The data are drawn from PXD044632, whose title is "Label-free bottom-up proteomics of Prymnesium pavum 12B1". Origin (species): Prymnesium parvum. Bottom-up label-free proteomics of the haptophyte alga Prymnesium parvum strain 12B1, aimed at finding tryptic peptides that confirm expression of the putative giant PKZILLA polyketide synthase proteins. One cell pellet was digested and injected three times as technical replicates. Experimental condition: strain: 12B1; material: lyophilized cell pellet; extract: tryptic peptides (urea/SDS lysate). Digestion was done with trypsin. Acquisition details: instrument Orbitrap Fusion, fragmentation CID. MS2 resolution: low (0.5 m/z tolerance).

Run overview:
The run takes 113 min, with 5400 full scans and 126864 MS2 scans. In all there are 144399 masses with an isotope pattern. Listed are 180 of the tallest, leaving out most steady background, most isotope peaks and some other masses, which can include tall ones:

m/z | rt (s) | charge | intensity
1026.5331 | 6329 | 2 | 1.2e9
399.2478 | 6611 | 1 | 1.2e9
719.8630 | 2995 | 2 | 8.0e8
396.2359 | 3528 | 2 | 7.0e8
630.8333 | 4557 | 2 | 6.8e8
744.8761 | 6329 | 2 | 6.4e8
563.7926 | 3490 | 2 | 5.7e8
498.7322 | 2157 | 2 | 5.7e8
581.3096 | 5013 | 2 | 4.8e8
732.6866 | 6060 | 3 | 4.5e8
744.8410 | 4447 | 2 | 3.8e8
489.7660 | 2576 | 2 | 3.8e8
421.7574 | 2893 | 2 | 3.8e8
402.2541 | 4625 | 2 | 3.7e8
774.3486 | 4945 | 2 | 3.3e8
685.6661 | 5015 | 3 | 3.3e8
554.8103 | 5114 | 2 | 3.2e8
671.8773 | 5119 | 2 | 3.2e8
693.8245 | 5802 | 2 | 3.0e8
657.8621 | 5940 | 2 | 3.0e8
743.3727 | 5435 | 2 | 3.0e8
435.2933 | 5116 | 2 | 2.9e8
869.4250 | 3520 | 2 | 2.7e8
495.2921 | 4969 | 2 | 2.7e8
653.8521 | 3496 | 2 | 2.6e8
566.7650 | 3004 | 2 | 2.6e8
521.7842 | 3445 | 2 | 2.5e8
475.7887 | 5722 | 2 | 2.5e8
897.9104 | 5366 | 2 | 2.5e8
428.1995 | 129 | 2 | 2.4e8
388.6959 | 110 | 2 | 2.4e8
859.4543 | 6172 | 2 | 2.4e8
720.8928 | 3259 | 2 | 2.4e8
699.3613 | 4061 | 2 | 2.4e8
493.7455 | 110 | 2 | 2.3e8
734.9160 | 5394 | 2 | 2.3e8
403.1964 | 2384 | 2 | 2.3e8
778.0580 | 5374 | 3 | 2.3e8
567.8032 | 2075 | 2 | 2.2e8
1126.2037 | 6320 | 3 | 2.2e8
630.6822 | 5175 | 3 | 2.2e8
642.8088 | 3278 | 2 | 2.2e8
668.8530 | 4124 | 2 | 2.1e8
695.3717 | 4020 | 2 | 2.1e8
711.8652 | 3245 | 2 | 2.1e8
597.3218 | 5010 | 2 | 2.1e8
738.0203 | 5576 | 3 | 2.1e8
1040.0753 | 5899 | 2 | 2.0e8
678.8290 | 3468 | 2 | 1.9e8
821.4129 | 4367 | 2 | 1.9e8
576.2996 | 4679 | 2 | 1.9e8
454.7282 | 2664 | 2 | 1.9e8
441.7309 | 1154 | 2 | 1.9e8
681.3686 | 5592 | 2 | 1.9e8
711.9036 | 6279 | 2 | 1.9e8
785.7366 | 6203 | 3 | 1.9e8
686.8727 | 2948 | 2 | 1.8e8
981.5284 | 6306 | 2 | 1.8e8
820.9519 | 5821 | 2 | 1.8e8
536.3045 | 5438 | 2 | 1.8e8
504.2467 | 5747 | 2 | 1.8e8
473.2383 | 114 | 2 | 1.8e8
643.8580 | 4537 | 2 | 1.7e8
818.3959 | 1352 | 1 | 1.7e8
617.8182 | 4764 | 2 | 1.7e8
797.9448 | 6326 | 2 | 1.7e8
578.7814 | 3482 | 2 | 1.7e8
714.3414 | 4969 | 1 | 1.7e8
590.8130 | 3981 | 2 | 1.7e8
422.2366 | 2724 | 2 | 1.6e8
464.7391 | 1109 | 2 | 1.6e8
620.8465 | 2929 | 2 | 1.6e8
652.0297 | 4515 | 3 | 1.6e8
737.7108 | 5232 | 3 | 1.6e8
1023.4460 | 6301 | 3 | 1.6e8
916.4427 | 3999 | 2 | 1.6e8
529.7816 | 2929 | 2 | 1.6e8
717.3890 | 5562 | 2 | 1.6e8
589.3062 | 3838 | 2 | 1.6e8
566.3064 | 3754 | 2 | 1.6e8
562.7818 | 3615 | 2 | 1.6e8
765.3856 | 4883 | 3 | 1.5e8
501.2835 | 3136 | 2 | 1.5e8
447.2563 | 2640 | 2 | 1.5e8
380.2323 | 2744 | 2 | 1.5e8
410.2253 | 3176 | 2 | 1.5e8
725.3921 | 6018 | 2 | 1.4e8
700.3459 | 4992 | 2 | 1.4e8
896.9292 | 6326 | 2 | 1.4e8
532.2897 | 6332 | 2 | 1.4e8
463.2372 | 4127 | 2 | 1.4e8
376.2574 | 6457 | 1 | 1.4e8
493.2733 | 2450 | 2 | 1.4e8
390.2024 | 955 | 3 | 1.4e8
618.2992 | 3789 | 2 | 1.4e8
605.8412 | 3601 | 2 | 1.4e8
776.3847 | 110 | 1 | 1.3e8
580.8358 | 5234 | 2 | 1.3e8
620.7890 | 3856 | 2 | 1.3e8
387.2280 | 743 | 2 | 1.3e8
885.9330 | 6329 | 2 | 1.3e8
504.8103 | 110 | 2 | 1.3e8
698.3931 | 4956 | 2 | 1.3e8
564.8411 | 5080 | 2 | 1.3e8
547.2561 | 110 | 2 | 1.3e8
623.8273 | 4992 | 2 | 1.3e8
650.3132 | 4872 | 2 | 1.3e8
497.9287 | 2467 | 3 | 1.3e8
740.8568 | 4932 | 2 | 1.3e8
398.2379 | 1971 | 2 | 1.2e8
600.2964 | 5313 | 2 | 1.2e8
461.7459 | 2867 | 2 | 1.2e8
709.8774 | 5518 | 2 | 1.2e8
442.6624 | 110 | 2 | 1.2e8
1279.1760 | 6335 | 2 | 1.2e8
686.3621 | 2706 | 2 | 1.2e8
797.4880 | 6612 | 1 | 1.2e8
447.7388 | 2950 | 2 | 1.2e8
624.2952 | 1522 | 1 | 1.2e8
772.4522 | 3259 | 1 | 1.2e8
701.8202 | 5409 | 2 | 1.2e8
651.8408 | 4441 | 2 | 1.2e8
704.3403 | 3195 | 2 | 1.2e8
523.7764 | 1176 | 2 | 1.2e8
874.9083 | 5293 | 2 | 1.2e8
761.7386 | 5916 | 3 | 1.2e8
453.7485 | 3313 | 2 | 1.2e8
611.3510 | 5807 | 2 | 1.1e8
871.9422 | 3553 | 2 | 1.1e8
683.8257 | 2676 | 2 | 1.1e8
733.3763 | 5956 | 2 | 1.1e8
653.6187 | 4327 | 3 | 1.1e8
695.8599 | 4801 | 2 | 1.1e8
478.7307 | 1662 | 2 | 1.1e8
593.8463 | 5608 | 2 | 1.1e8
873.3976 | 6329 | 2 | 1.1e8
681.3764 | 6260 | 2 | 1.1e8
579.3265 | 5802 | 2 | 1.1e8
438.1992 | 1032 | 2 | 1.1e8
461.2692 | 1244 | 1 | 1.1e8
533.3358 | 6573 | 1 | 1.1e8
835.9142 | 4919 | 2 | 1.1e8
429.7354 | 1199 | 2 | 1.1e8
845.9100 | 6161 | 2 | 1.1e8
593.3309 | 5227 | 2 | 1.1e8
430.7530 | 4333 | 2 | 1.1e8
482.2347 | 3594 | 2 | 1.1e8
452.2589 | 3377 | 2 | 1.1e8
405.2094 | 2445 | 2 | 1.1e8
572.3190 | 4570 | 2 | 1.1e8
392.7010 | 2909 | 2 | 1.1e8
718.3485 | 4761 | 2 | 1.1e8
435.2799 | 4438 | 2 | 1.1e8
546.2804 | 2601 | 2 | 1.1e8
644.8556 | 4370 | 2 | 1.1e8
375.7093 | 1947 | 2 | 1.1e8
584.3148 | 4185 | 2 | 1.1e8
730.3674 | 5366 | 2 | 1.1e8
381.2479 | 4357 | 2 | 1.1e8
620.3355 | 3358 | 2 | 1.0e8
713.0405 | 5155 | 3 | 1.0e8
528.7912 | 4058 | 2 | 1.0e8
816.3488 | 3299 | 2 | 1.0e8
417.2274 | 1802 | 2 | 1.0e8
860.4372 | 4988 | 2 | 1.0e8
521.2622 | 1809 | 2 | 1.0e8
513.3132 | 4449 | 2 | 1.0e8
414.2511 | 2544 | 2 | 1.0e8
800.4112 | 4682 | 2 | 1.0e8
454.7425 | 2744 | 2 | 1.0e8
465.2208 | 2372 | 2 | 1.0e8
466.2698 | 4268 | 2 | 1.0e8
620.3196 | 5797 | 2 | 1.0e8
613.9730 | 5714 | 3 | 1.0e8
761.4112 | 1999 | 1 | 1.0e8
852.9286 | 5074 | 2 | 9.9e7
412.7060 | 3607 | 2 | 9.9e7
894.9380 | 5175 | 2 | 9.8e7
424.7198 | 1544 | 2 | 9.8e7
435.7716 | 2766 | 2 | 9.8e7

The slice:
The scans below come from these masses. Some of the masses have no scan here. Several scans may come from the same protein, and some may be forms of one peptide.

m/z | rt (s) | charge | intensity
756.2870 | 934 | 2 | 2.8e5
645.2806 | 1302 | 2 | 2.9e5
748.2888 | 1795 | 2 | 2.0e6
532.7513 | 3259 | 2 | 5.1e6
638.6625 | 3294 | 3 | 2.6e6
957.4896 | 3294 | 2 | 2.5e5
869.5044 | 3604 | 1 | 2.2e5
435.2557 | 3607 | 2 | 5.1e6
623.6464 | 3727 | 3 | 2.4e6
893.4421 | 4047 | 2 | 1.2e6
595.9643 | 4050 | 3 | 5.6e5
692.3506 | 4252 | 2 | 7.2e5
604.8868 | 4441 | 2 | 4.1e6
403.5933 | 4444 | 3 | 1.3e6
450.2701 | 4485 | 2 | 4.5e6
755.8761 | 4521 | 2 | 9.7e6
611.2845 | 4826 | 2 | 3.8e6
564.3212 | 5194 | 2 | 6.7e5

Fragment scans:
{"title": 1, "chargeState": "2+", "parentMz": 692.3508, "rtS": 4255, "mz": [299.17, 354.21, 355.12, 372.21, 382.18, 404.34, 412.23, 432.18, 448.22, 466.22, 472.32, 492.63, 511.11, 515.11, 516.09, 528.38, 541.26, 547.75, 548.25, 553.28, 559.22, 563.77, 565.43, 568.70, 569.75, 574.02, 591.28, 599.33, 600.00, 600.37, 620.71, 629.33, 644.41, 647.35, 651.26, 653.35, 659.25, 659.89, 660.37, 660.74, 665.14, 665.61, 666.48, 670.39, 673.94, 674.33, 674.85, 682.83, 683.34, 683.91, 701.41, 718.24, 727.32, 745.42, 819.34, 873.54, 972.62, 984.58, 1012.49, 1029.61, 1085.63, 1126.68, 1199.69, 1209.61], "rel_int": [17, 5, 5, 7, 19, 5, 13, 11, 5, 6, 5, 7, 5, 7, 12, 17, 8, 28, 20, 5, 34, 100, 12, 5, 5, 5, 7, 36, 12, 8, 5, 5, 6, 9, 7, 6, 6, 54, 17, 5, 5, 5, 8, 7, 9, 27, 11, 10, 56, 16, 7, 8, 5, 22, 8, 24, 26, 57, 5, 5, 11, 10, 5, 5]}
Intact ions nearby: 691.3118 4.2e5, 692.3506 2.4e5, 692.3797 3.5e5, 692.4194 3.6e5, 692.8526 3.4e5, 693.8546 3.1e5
Putative IDs:
  GEAPPLTASQWAR (prob. 0.99)
From: Very-long-chain 3-oxoacyl-CoA synthase (AB1Y20_001326, A0AB34K800)
Marked peaks: b4 (355.12), y3 (432.18), y10^2 (563.77), b6 (565.43), y11^2 (599.33), y5-H2O (629.33), y5 (647.35), b7 (666.48), precursor-H2O^2 (683.34), y6-NH3 (701.41), y6 (718.24), y7 (819.34), y9-NH3 (1012.49), y9 (1029.61), y10 (1126.68), b12 (1209.61)

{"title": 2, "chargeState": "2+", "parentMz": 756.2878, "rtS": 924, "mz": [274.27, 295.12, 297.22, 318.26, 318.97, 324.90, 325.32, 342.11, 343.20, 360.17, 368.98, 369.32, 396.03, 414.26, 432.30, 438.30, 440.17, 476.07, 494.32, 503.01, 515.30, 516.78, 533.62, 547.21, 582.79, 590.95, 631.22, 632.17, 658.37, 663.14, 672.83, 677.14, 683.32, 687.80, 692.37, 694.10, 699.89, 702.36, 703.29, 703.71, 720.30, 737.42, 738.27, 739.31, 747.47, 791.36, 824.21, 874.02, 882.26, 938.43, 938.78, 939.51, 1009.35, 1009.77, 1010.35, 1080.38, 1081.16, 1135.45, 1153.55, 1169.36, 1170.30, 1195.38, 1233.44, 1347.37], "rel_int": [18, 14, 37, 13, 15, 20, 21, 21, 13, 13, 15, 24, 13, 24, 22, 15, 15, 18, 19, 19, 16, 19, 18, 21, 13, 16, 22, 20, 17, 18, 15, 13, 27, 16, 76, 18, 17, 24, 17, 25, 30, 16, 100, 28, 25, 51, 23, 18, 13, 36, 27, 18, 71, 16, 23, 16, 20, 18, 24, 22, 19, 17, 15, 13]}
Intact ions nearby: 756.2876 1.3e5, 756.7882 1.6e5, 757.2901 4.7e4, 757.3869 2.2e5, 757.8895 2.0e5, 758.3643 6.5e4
Putative IDs:
  EGGVC[Carbamidomethyl]AM[Oxidation]DEDNGNK (prob. 0.99)
From: Phosphofructokinase domain-containing protein (AB1Y20_004730, A0AB34IYD4)
Marked peaks: y3 (318.26), b4-H2O (325.32), y4-H2O (414.26), y4 (432.30), y5 (547.21), y6-H2O (658.37), precursor-H2O^2 (747.47), y7 (791.36), y8 (938.43), y9 (1009.35), b10 (1080.38), y10 (1169.36), y10+i (1170.30), b12-H2O (1233.44)

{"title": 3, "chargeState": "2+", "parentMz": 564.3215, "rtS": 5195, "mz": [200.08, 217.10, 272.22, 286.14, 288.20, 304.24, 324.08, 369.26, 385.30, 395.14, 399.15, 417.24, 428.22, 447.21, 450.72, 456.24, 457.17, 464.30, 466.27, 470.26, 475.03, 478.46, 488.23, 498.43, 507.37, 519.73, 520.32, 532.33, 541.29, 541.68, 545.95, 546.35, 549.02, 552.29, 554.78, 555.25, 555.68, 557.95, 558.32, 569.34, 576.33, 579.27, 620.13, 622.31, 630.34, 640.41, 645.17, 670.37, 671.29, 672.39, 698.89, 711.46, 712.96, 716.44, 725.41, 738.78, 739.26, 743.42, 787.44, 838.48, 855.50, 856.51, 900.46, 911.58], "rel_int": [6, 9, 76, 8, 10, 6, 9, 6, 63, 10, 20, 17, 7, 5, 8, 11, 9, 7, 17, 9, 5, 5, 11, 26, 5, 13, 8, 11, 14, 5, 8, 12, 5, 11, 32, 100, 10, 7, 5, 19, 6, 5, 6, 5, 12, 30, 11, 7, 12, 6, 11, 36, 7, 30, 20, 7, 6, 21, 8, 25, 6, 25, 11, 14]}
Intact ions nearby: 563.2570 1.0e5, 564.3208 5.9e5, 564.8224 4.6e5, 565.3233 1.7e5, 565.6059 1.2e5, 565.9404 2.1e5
Putative IDs:
  SESIAAALLPR (prob. 0.99)
From: Importin N-terminal domain-containing protein (AB1Y20_006547, A0AB34J0Z6)
Marked peaks: b2-NH3 (200.08), b2 (217.10), y2 (272.22), b3-H2O (286.14), b3 (304.24), y3 (385.30), b4-H2O (399.15), b4 (417.24), y9^2 (456.24), b5-H2O (470.26), b5 (488.23), y4 (498.43), b6-H2O (541.29), precursor-H2O^2 (555.25), y5 (569.34), b7 (630.34), y6 (640.41), y7 (711.46), b8-H2O (725.41), b8 (743.42), b9-H2O (838.48), b9 (856.51), y9 (911.58)

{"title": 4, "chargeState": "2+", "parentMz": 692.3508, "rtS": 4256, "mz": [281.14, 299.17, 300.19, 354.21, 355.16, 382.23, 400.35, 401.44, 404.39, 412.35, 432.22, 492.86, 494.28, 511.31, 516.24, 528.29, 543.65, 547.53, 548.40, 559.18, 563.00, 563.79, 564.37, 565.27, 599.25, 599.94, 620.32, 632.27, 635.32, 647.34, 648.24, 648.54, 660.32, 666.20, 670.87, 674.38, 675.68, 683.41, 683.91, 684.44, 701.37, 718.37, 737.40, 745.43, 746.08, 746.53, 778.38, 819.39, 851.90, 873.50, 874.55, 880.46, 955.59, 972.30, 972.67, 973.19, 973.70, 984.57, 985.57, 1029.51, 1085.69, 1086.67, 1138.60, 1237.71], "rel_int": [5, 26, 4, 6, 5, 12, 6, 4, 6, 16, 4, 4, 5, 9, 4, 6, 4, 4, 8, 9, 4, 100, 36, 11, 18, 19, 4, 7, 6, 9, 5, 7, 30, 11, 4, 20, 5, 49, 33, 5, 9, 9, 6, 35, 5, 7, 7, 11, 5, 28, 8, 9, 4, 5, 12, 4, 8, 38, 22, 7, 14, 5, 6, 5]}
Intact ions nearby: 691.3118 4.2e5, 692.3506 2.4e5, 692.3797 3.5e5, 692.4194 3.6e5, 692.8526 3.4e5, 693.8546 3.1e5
Same precursor as scan 1 and at about the same time. Recurring here: that scan's b7, y3, y5, y6, y7, y9, y10^2 and y11^2.
Putative IDs:
  GEAPPLTASQWAR (prob. 0.99)
From: Very-long-chain 3-oxoacyl-CoA synthase (AB1Y20_001326, A0AB34K800)
Marked peaks: y3 (432.22), y10^2 (563.79), y11^2 (599.25), y5 (647.34), b7 (666.20), precursor-H2O^2 (683.41), y6-NH3 (701.37), y6 (718.37), b8 (737.40), y7 (819.39), y9 (1029.51), b11 (1138.60)

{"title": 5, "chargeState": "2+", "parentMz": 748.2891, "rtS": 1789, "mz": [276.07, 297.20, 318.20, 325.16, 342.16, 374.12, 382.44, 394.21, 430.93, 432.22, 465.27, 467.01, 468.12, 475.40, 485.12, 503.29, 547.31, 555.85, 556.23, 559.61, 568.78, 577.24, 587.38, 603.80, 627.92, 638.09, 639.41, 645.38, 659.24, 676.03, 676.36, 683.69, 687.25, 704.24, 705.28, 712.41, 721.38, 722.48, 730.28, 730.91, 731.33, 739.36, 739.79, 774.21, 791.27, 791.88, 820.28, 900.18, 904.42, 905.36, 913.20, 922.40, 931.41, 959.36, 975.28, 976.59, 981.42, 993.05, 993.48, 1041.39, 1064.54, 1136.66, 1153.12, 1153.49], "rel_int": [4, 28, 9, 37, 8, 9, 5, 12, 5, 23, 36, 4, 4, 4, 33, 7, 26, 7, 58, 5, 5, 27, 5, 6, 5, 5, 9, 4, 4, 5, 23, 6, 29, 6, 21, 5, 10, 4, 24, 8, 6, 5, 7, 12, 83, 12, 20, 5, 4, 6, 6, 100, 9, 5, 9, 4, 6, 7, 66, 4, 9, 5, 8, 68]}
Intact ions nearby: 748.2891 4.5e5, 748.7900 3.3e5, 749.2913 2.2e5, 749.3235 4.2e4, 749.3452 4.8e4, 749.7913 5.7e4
Compared with scan 2, this peptide measures about 16.00 Da lighter. Recurring here: scan 2's y3, y4, y5 and y7. Moved by the same mass: scan 2's b10 to 1064.54, y8 to 922.40, y9 to 993.48, y10 to 1153.49.
Putative IDs:
  EGGVC[Carbamidomethyl]AMDEDNGNK (prob. 0.99)
From: Phosphofructokinase domain-containing protein (AB1Y20_004730, A0AB34IYD4)
Marked peaks: y3 (318.20), b4-H2O (325.16), y4 (432.22), b5-H2O (485.12), b5 (503.29), y5 (547.31), b6-H2O (556.23), y10^2 (577.24), y6-NH3 (659.24), y6 (676.36), b7-H2O (687.25), b7 (705.28), precursor-H2O^2 (739.36), y7 (791.27), b8 (820.28), y8-H2O (904.42), y8-NH3 (905.36), y8 (922.40), b9-H2O (931.41), y9 (993.48), b10 (1064.54), y10 (1153.49)

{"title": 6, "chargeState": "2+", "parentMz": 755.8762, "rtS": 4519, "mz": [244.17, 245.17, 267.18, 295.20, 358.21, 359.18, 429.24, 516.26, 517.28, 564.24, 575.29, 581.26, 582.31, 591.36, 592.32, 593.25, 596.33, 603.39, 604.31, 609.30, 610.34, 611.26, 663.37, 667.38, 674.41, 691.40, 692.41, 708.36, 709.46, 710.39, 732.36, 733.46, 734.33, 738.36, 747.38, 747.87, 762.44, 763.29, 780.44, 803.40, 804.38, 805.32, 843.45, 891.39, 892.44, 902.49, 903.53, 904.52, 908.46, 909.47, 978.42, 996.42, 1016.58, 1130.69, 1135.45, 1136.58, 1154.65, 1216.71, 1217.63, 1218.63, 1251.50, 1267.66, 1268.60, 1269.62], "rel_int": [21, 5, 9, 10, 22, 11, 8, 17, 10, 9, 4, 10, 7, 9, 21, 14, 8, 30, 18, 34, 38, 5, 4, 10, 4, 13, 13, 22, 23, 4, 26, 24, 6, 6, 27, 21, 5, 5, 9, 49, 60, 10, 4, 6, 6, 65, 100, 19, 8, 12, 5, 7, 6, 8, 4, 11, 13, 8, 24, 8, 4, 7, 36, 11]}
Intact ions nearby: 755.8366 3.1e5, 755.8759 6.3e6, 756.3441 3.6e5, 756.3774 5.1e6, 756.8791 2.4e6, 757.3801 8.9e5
Putative IDs:
  FFSNIVAESSANPK (prob. 0.99)
From: Phosphofructokinase domain-containing protein (AB1Y20_004730, A0AB34IYD4)
Marked peaks: y2 (244.17), a2 (267.18), b2 (295.20), y3 (358.21), y4 (429.24), y5 (516.26), a5 (581.26), b5-H2O (591.36), b5-NH3 (592.32), y6 (603.39), b5 (609.30), b6-NH3 (691.40), b6 (708.36), y7 (732.36), b7-NH3 (762.44), y8 (803.40), b8-NH3 (891.39), y9 (902.49), b8 (908.46), b9-NH3 (978.42), b11-H2O (1135.45), b11-NH3 (1136.58), y12 (1216.71), b12 (1267.66)

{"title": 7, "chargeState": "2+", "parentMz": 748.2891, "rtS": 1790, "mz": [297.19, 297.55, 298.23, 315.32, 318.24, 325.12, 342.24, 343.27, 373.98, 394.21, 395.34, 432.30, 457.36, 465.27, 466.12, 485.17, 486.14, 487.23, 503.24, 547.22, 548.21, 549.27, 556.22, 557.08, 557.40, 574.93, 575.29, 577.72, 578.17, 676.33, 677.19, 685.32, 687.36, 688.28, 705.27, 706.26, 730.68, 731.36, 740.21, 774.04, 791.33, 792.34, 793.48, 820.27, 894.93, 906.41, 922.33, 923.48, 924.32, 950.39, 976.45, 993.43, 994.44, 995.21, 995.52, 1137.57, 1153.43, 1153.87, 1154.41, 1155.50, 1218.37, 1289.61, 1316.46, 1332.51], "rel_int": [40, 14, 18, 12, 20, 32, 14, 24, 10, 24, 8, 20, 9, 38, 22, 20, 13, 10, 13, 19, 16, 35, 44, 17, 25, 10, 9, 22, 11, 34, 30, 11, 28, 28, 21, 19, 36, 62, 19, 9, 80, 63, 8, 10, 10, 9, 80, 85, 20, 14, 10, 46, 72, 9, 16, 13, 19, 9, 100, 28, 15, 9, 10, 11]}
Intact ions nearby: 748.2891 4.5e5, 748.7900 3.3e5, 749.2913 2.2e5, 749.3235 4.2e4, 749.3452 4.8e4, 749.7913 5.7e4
The same precursor as scan 5 and at about the same time. Shared peaks include that scan's y3, y4, y5, y6, y7, y8, y9 and y10.
Putative IDs:
  EGGVC[Carbamidomethyl]AMDEDNGNK (prob. 0.99)
From: Phosphofructokinase domain-containing protein (AB1Y20_004730, A0AB34IYD4)
Marked peaks: y3 (318.24), b4-H2O (325.12), b4 (343.27), y4 (432.30), b5-H2O (485.17), b5 (503.24), y5 (547.22), b6-H2O (556.22), b6-H2O+i (557.08), y6 (676.33), b7-H2O (687.36), b7 (705.27), y7 (791.33), b8 (820.27), y8 (922.33), y9 (993.43), y10 (1153.43), b12-NH3 (1218.37), b13-NH3 (1332.51)

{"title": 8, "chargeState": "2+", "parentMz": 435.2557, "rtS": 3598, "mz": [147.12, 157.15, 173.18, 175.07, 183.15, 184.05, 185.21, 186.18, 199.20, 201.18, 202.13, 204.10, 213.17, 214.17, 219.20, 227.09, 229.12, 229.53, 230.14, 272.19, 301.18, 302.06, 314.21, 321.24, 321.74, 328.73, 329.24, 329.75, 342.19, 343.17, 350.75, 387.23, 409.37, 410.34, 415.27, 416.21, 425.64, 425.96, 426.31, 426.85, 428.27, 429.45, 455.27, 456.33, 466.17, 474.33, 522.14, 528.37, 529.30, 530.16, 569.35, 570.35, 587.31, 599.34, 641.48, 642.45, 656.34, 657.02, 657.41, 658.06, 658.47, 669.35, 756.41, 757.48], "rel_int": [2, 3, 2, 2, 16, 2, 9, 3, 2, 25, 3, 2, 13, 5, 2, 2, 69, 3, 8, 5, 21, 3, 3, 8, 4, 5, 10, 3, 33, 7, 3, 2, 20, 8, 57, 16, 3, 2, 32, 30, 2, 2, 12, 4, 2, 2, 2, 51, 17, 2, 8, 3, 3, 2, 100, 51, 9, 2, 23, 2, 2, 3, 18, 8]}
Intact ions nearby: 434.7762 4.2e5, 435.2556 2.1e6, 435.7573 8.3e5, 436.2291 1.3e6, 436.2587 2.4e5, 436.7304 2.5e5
Putative IDs:
  LDLINPGK (prob. 0.99)
From: Phosphofructokinase domain-containing protein (AB1Y20_004730, A0AB34IYD4)
Marked peaks: y1 (147.12), a2 (201.18), y2 (204.10), b2 (229.12), y3 (301.18), a3 (314.21), y6^2 (321.24), b3 (342.19), y4 (415.27), y4+i (416.21), precursor-H2O^2 (426.31), b4 (455.27), b4+i (456.33), y5 (528.37), y5+i (529.30), b5 (569.35), b5+i (570.35), y6 (641.48), y6+i (642.45), y7 (756.41), y7+i (757.48)

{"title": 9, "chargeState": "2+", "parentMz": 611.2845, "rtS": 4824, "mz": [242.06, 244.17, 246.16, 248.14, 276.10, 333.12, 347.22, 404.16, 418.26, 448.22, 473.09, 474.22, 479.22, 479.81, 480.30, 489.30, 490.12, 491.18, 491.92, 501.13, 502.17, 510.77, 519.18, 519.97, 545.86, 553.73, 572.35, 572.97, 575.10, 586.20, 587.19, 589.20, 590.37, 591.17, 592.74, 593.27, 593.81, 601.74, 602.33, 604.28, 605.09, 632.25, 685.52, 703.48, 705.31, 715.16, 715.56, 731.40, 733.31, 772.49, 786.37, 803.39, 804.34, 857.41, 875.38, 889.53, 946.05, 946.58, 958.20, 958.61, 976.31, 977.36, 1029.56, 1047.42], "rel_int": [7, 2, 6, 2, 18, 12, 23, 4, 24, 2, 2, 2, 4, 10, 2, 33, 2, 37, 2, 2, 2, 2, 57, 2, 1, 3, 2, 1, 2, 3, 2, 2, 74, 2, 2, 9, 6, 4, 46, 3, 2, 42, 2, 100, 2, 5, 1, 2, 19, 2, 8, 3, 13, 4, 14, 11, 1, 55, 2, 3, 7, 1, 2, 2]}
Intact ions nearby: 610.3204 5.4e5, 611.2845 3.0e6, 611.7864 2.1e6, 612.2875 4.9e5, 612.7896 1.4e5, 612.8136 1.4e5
Putative IDs:
  DC[Carbamidomethyl]GWLTAATAR (prob. 0.99)
From: Phosphofructokinase domain-containing protein (AB1Y20_004730, A0AB34IYD4)
Marked peaks: y2 (246.16), a2 (248.14), b2 (276.10), b3 (333.12), y3 (347.22), y4 (418.26), y5 (489.30), y5+i (490.12), a4 (491.18), b4-H2O (501.13), b4 (519.18), y10^2 (553.73), y6 (590.37), precursor-H2O^2 (602.33), a5 (604.28), b5 (632.25), y7-H2O (685.52), y7 (703.48), b6 (733.31), b7-H2O (786.37), b7 (804.34), b8-H2O (857.41), b8 (875.38), y8 (889.53), y9 (946.58), b9 (976.31), b9+i (977.36), b10 (1047.42)

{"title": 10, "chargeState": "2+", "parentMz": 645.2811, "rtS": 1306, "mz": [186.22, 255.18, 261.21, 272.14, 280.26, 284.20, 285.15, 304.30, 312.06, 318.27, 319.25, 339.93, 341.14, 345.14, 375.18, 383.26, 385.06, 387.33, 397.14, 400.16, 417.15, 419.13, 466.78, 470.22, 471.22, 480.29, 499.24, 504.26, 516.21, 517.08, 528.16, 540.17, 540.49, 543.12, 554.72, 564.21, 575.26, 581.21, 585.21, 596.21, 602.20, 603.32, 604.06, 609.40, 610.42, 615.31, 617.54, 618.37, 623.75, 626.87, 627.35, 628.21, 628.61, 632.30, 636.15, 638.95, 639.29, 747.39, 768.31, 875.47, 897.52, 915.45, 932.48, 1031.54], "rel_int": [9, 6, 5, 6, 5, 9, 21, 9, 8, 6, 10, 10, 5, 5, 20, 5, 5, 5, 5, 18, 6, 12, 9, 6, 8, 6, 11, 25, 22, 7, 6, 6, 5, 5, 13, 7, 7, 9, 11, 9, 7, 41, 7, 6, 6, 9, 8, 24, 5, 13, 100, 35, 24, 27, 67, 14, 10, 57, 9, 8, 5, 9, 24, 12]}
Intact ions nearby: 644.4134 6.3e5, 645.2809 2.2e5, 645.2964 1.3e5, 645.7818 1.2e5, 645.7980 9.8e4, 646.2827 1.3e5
Putative IDs:
  EEVGQDGAEAER (prob. 0.99)
From: Very-long-chain 3-oxoacyl-CoA synthase (AB1Y20_001326, A0AB34K800)
Marked peaks: y2 (304.30), y3 (375.18), a4 (387.33), b4-H2O (397.14), y9^2 (466.78), y4 (504.26), y10^2 (516.21), y5 (575.26), y6-NH3 (615.31), y6 (632.30), precursor-H2O^2 (636.15), y7 (747.39), b8-H2O (768.31), y8 (875.47), b9-H2O (897.52), b9 (915.45), y9 (932.48), y10 (1031.54)

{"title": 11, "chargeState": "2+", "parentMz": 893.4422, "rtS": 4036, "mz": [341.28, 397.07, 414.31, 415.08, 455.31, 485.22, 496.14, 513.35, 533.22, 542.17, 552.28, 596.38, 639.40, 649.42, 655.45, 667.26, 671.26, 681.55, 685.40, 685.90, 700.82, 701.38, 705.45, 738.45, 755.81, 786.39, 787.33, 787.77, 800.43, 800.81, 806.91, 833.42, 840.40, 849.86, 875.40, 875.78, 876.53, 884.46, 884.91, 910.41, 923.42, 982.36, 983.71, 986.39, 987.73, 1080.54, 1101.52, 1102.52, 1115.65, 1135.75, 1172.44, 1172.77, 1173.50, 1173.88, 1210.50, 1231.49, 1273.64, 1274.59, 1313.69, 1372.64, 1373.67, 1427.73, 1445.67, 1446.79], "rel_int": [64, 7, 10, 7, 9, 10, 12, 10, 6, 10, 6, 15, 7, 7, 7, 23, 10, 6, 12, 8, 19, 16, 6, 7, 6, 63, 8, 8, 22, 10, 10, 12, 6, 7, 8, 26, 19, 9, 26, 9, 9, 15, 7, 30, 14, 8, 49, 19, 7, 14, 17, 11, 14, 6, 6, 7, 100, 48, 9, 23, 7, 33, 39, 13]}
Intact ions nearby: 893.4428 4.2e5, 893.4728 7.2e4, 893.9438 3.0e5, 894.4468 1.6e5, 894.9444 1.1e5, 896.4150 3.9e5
Putative IDs:
  TIAQVTADSIDESNPPK (prob. 0.99)
From: Phosphofructokinase domain-containing protein (AB1Y20_004730, A0AB34IYD4)
Marked peaks: y3 (341.28), b4 (414.31), y4 (455.31), b5-NH3 (496.14), b5 (513.35), b6-H2O (596.38), y6 (671.26), b7 (685.40), y7 (786.39), y7+i (787.33), b8 (800.43), precursor-H2O^2 (884.46), y9 (986.39), y10 (1101.52), y10+i (1102.52), b11 (1115.65), y11 (1172.44), y12 (1273.64), y12+i (1274.59), b13-H2O (1313.69), y13 (1372.64), y13+i (1373.67), b14-H2O (1427.73), b14 (1445.67), b14+i (1446.79)

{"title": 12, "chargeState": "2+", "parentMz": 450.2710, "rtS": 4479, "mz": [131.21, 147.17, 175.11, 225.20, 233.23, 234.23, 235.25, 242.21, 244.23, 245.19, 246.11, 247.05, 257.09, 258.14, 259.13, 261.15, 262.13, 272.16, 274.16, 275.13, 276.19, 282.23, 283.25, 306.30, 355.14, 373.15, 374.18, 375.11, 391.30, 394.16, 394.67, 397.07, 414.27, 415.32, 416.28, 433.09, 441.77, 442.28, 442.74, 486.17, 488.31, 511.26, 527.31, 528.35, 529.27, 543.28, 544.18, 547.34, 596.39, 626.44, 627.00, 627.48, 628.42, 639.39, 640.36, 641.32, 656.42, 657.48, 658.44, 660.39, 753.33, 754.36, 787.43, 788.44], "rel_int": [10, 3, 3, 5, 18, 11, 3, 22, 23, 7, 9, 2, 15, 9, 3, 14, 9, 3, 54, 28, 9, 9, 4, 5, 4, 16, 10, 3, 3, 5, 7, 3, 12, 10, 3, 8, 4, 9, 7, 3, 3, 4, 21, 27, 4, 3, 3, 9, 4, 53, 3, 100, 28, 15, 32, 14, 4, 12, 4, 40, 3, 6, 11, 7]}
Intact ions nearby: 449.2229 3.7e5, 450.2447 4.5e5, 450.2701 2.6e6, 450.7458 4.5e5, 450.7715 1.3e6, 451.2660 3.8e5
Putative IDs:
  LC[Carbamidomethyl]VIGLPK (prob. 0.99)
From: Phosphofructokinase domain-containing protein (AB1Y20_004730, A0AB34IYD4)
Marked peaks: y1 (147.17), y2 (244.23), a2 (246.11), b2 (274.16), b3-H2O (355.14), b3 (373.15), y4 (414.27), y5 (527.31), b5 (543.28), y6 (626.44), b6 (656.42)

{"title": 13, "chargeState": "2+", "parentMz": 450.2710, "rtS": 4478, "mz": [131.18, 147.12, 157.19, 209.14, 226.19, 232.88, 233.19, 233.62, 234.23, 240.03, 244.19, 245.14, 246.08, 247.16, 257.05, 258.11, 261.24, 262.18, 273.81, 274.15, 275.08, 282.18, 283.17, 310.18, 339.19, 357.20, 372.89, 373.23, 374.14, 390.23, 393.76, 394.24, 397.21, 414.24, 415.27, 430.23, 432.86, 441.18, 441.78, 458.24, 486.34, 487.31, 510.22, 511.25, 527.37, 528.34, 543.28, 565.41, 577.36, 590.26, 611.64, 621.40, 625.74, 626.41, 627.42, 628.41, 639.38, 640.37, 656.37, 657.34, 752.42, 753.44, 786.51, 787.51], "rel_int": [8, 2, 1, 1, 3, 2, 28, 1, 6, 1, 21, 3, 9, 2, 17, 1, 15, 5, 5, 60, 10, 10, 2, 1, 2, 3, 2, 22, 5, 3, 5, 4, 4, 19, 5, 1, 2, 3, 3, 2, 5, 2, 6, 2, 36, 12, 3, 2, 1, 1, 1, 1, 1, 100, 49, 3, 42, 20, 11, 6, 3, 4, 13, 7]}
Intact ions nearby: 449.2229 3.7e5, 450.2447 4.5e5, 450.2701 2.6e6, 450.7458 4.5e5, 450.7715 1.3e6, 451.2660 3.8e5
Same precursor as scan 12 and at about the same time. Shared peaks include that scan's b2, b3, b5, b6, y2, y4, y5 and y6.
Putative IDs:
  LC[Carbamidomethyl]VIGLPK (prob. 0.99)
From: Phosphofructokinase domain-containing protein (AB1Y20_004730, A0AB34IYD4)
Marked peaks: y2-H2O (226.19), y2 (244.19), a2 (246.08), b2 (274.15), y3 (357.20), b3 (373.23), b3+i (374.14), y7^2 (393.76), y4-NH3 (397.21), y4 (414.24), y4+i (415.27), b4 (486.34), b4+i (487.31), y5 (527.37), y5+i (528.34), b5 (543.28), y6 (626.41), y6+i (627.42), b6 (656.37), b6+i (657.34), b7 (753.44), y7 (786.51), y7+i (787.51)

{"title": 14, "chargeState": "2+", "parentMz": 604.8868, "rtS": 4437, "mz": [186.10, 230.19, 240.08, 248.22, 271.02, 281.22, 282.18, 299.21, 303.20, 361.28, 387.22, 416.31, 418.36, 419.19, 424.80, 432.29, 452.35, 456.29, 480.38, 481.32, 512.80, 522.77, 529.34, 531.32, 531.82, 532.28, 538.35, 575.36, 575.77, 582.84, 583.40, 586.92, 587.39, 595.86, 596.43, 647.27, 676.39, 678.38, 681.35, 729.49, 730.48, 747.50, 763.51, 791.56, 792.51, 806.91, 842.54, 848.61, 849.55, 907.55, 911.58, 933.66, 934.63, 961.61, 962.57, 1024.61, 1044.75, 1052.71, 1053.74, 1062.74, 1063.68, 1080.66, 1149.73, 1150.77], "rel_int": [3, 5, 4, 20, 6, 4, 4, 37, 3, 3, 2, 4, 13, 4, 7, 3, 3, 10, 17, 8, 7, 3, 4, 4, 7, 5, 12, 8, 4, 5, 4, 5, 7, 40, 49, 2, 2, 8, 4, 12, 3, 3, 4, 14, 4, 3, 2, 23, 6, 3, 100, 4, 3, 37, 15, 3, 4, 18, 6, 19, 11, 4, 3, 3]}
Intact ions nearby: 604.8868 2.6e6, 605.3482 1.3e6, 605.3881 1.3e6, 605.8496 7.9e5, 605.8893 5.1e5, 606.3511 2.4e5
Putative IDs:
  RPLLPTIGLTK (prob. 0.99)
From: Phosphofructokinase domain-containing protein (AB1Y20_004730, A0AB34IYD4)
Marked peaks: y2-H2O (230.19), y2 (248.22), y3 (361.28), y4 (418.36), y4+i (419.19), a4 (452.35), b4 (480.38), y5 (531.32), precursor-H2O^2 (595.86), b6 (678.38), y7 (729.49), y7+i (730.48), b7 (791.56), b7+i (792.51), y8 (842.54), b8 (848.61), b8+i (849.55), a9 (933.66), b9 (961.61), b9+i (962.57), b10-H2O (1044.75), y10 (1052.71), y10+i (1053.74), b10 (1062.74), b10+i (1063.68)

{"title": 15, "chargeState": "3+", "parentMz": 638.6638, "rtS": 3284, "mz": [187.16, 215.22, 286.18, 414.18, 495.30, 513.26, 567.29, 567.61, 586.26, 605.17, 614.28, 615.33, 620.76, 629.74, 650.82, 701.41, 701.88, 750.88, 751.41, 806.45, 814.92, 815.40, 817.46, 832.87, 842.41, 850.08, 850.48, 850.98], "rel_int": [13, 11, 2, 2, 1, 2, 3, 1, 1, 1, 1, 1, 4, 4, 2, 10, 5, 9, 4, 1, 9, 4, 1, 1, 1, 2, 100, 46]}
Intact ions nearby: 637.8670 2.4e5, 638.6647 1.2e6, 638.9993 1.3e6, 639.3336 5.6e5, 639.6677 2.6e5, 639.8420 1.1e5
Putative IDs:
  TIAQVTADSIDESNPPKK (prob. 0.90)
From: Phosphofructokinase domain-containing protein (AB1Y20_004730, A0AB34IYD4)
Marked peaks: a2 (187.16), b2 (215.22), b3 (286.18), b4 (414.18), b5 (513.26), y16^3 (567.29), b6 (614.28), y13^2 (701.41), y14^2 (750.88), y15^2 (814.92), y16^2 (850.48)

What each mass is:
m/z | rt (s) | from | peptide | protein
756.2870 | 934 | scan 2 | EGGVC[Carbamidomethyl]AM[Oxidation]DEDNGNK | Phosphofructokinase domain-containing protein (A0AB34IYD4)
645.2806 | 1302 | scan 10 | EEVGQDGAEAER | Very-long-chain 3-oxoacyl-CoA synthase (A0AB34K800)
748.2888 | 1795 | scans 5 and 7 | EGGVC[Carbamidomethyl]AMDEDNGNK | Phosphofructokinase domain-containing protein (A0AB34IYD4)
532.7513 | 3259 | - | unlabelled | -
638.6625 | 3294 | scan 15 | TIAQVTADSIDESNPPKK | Phosphofructokinase domain-containing protein (A0AB34IYD4)
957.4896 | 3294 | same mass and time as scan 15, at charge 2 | TIAQVTADSIDESNPPKK | Phosphofructokinase domain-containing protein (A0AB34IYD4)
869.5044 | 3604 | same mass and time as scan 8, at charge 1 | LDLINPGK | Phosphofructokinase domain-containing protein (A0AB34IYD4)
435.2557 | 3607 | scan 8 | LDLINPGK | Phosphofructokinase domain-containing protein (A0AB34IYD4)
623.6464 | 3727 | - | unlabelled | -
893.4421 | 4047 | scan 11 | TIAQVTADSIDESNPPK | Phosphofructokinase domain-containing protein (A0AB34IYD4)
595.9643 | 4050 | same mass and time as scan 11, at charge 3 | TIAQVTADSIDESNPPK | Phosphofructokinase domain-containing protein (A0AB34IYD4)
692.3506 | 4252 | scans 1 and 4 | GEAPPLTASQWAR | Very-long-chain 3-oxoacyl-CoA synthase (A0AB34K800)
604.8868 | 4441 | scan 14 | RPLLPTIGLTK | Phosphofructokinase domain-containing protein (A0AB34IYD4)
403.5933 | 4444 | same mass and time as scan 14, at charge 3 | RPLLPTIGLTK | Phosphofructokinase domain-containing protein (A0AB34IYD4)
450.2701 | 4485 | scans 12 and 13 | LC[Carbamidomethyl]VIGLPK | Phosphofructokinase domain-containing protein (A0AB34IYD4)
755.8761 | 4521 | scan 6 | FFSNIVAESSANPK | Phosphofructokinase domain-containing protein (A0AB34IYD4)
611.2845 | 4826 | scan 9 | DC[Carbamidomethyl]GWLTAATAR | Phosphofructokinase domain-containing protein (A0AB34IYD4)
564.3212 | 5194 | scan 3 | SESIAAALLPR | Importin N-terminal domain-containing protein (A0AB34J0Z6)

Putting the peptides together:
- Scans 1, 4 and 10: 2 peptides of Very-long-chain 3-oxoacyl-CoA synthase (AB1Y20_001326, A0AB34K800). These scans cover residues 22-34 and 227-238 of its 646 residues.
- Scans 2, 5, 6, 7, 8, 9, 11, 12, 13, 14 and 15: 8 peptides of Phosphofructokinase domain-containing protein (AB1Y20_004730, A0AB34IYD4). These scans cover residues 6-23, 160-167, 192-205, 216-226, 235-245, 313-320 and 372-385 of its 426 residues.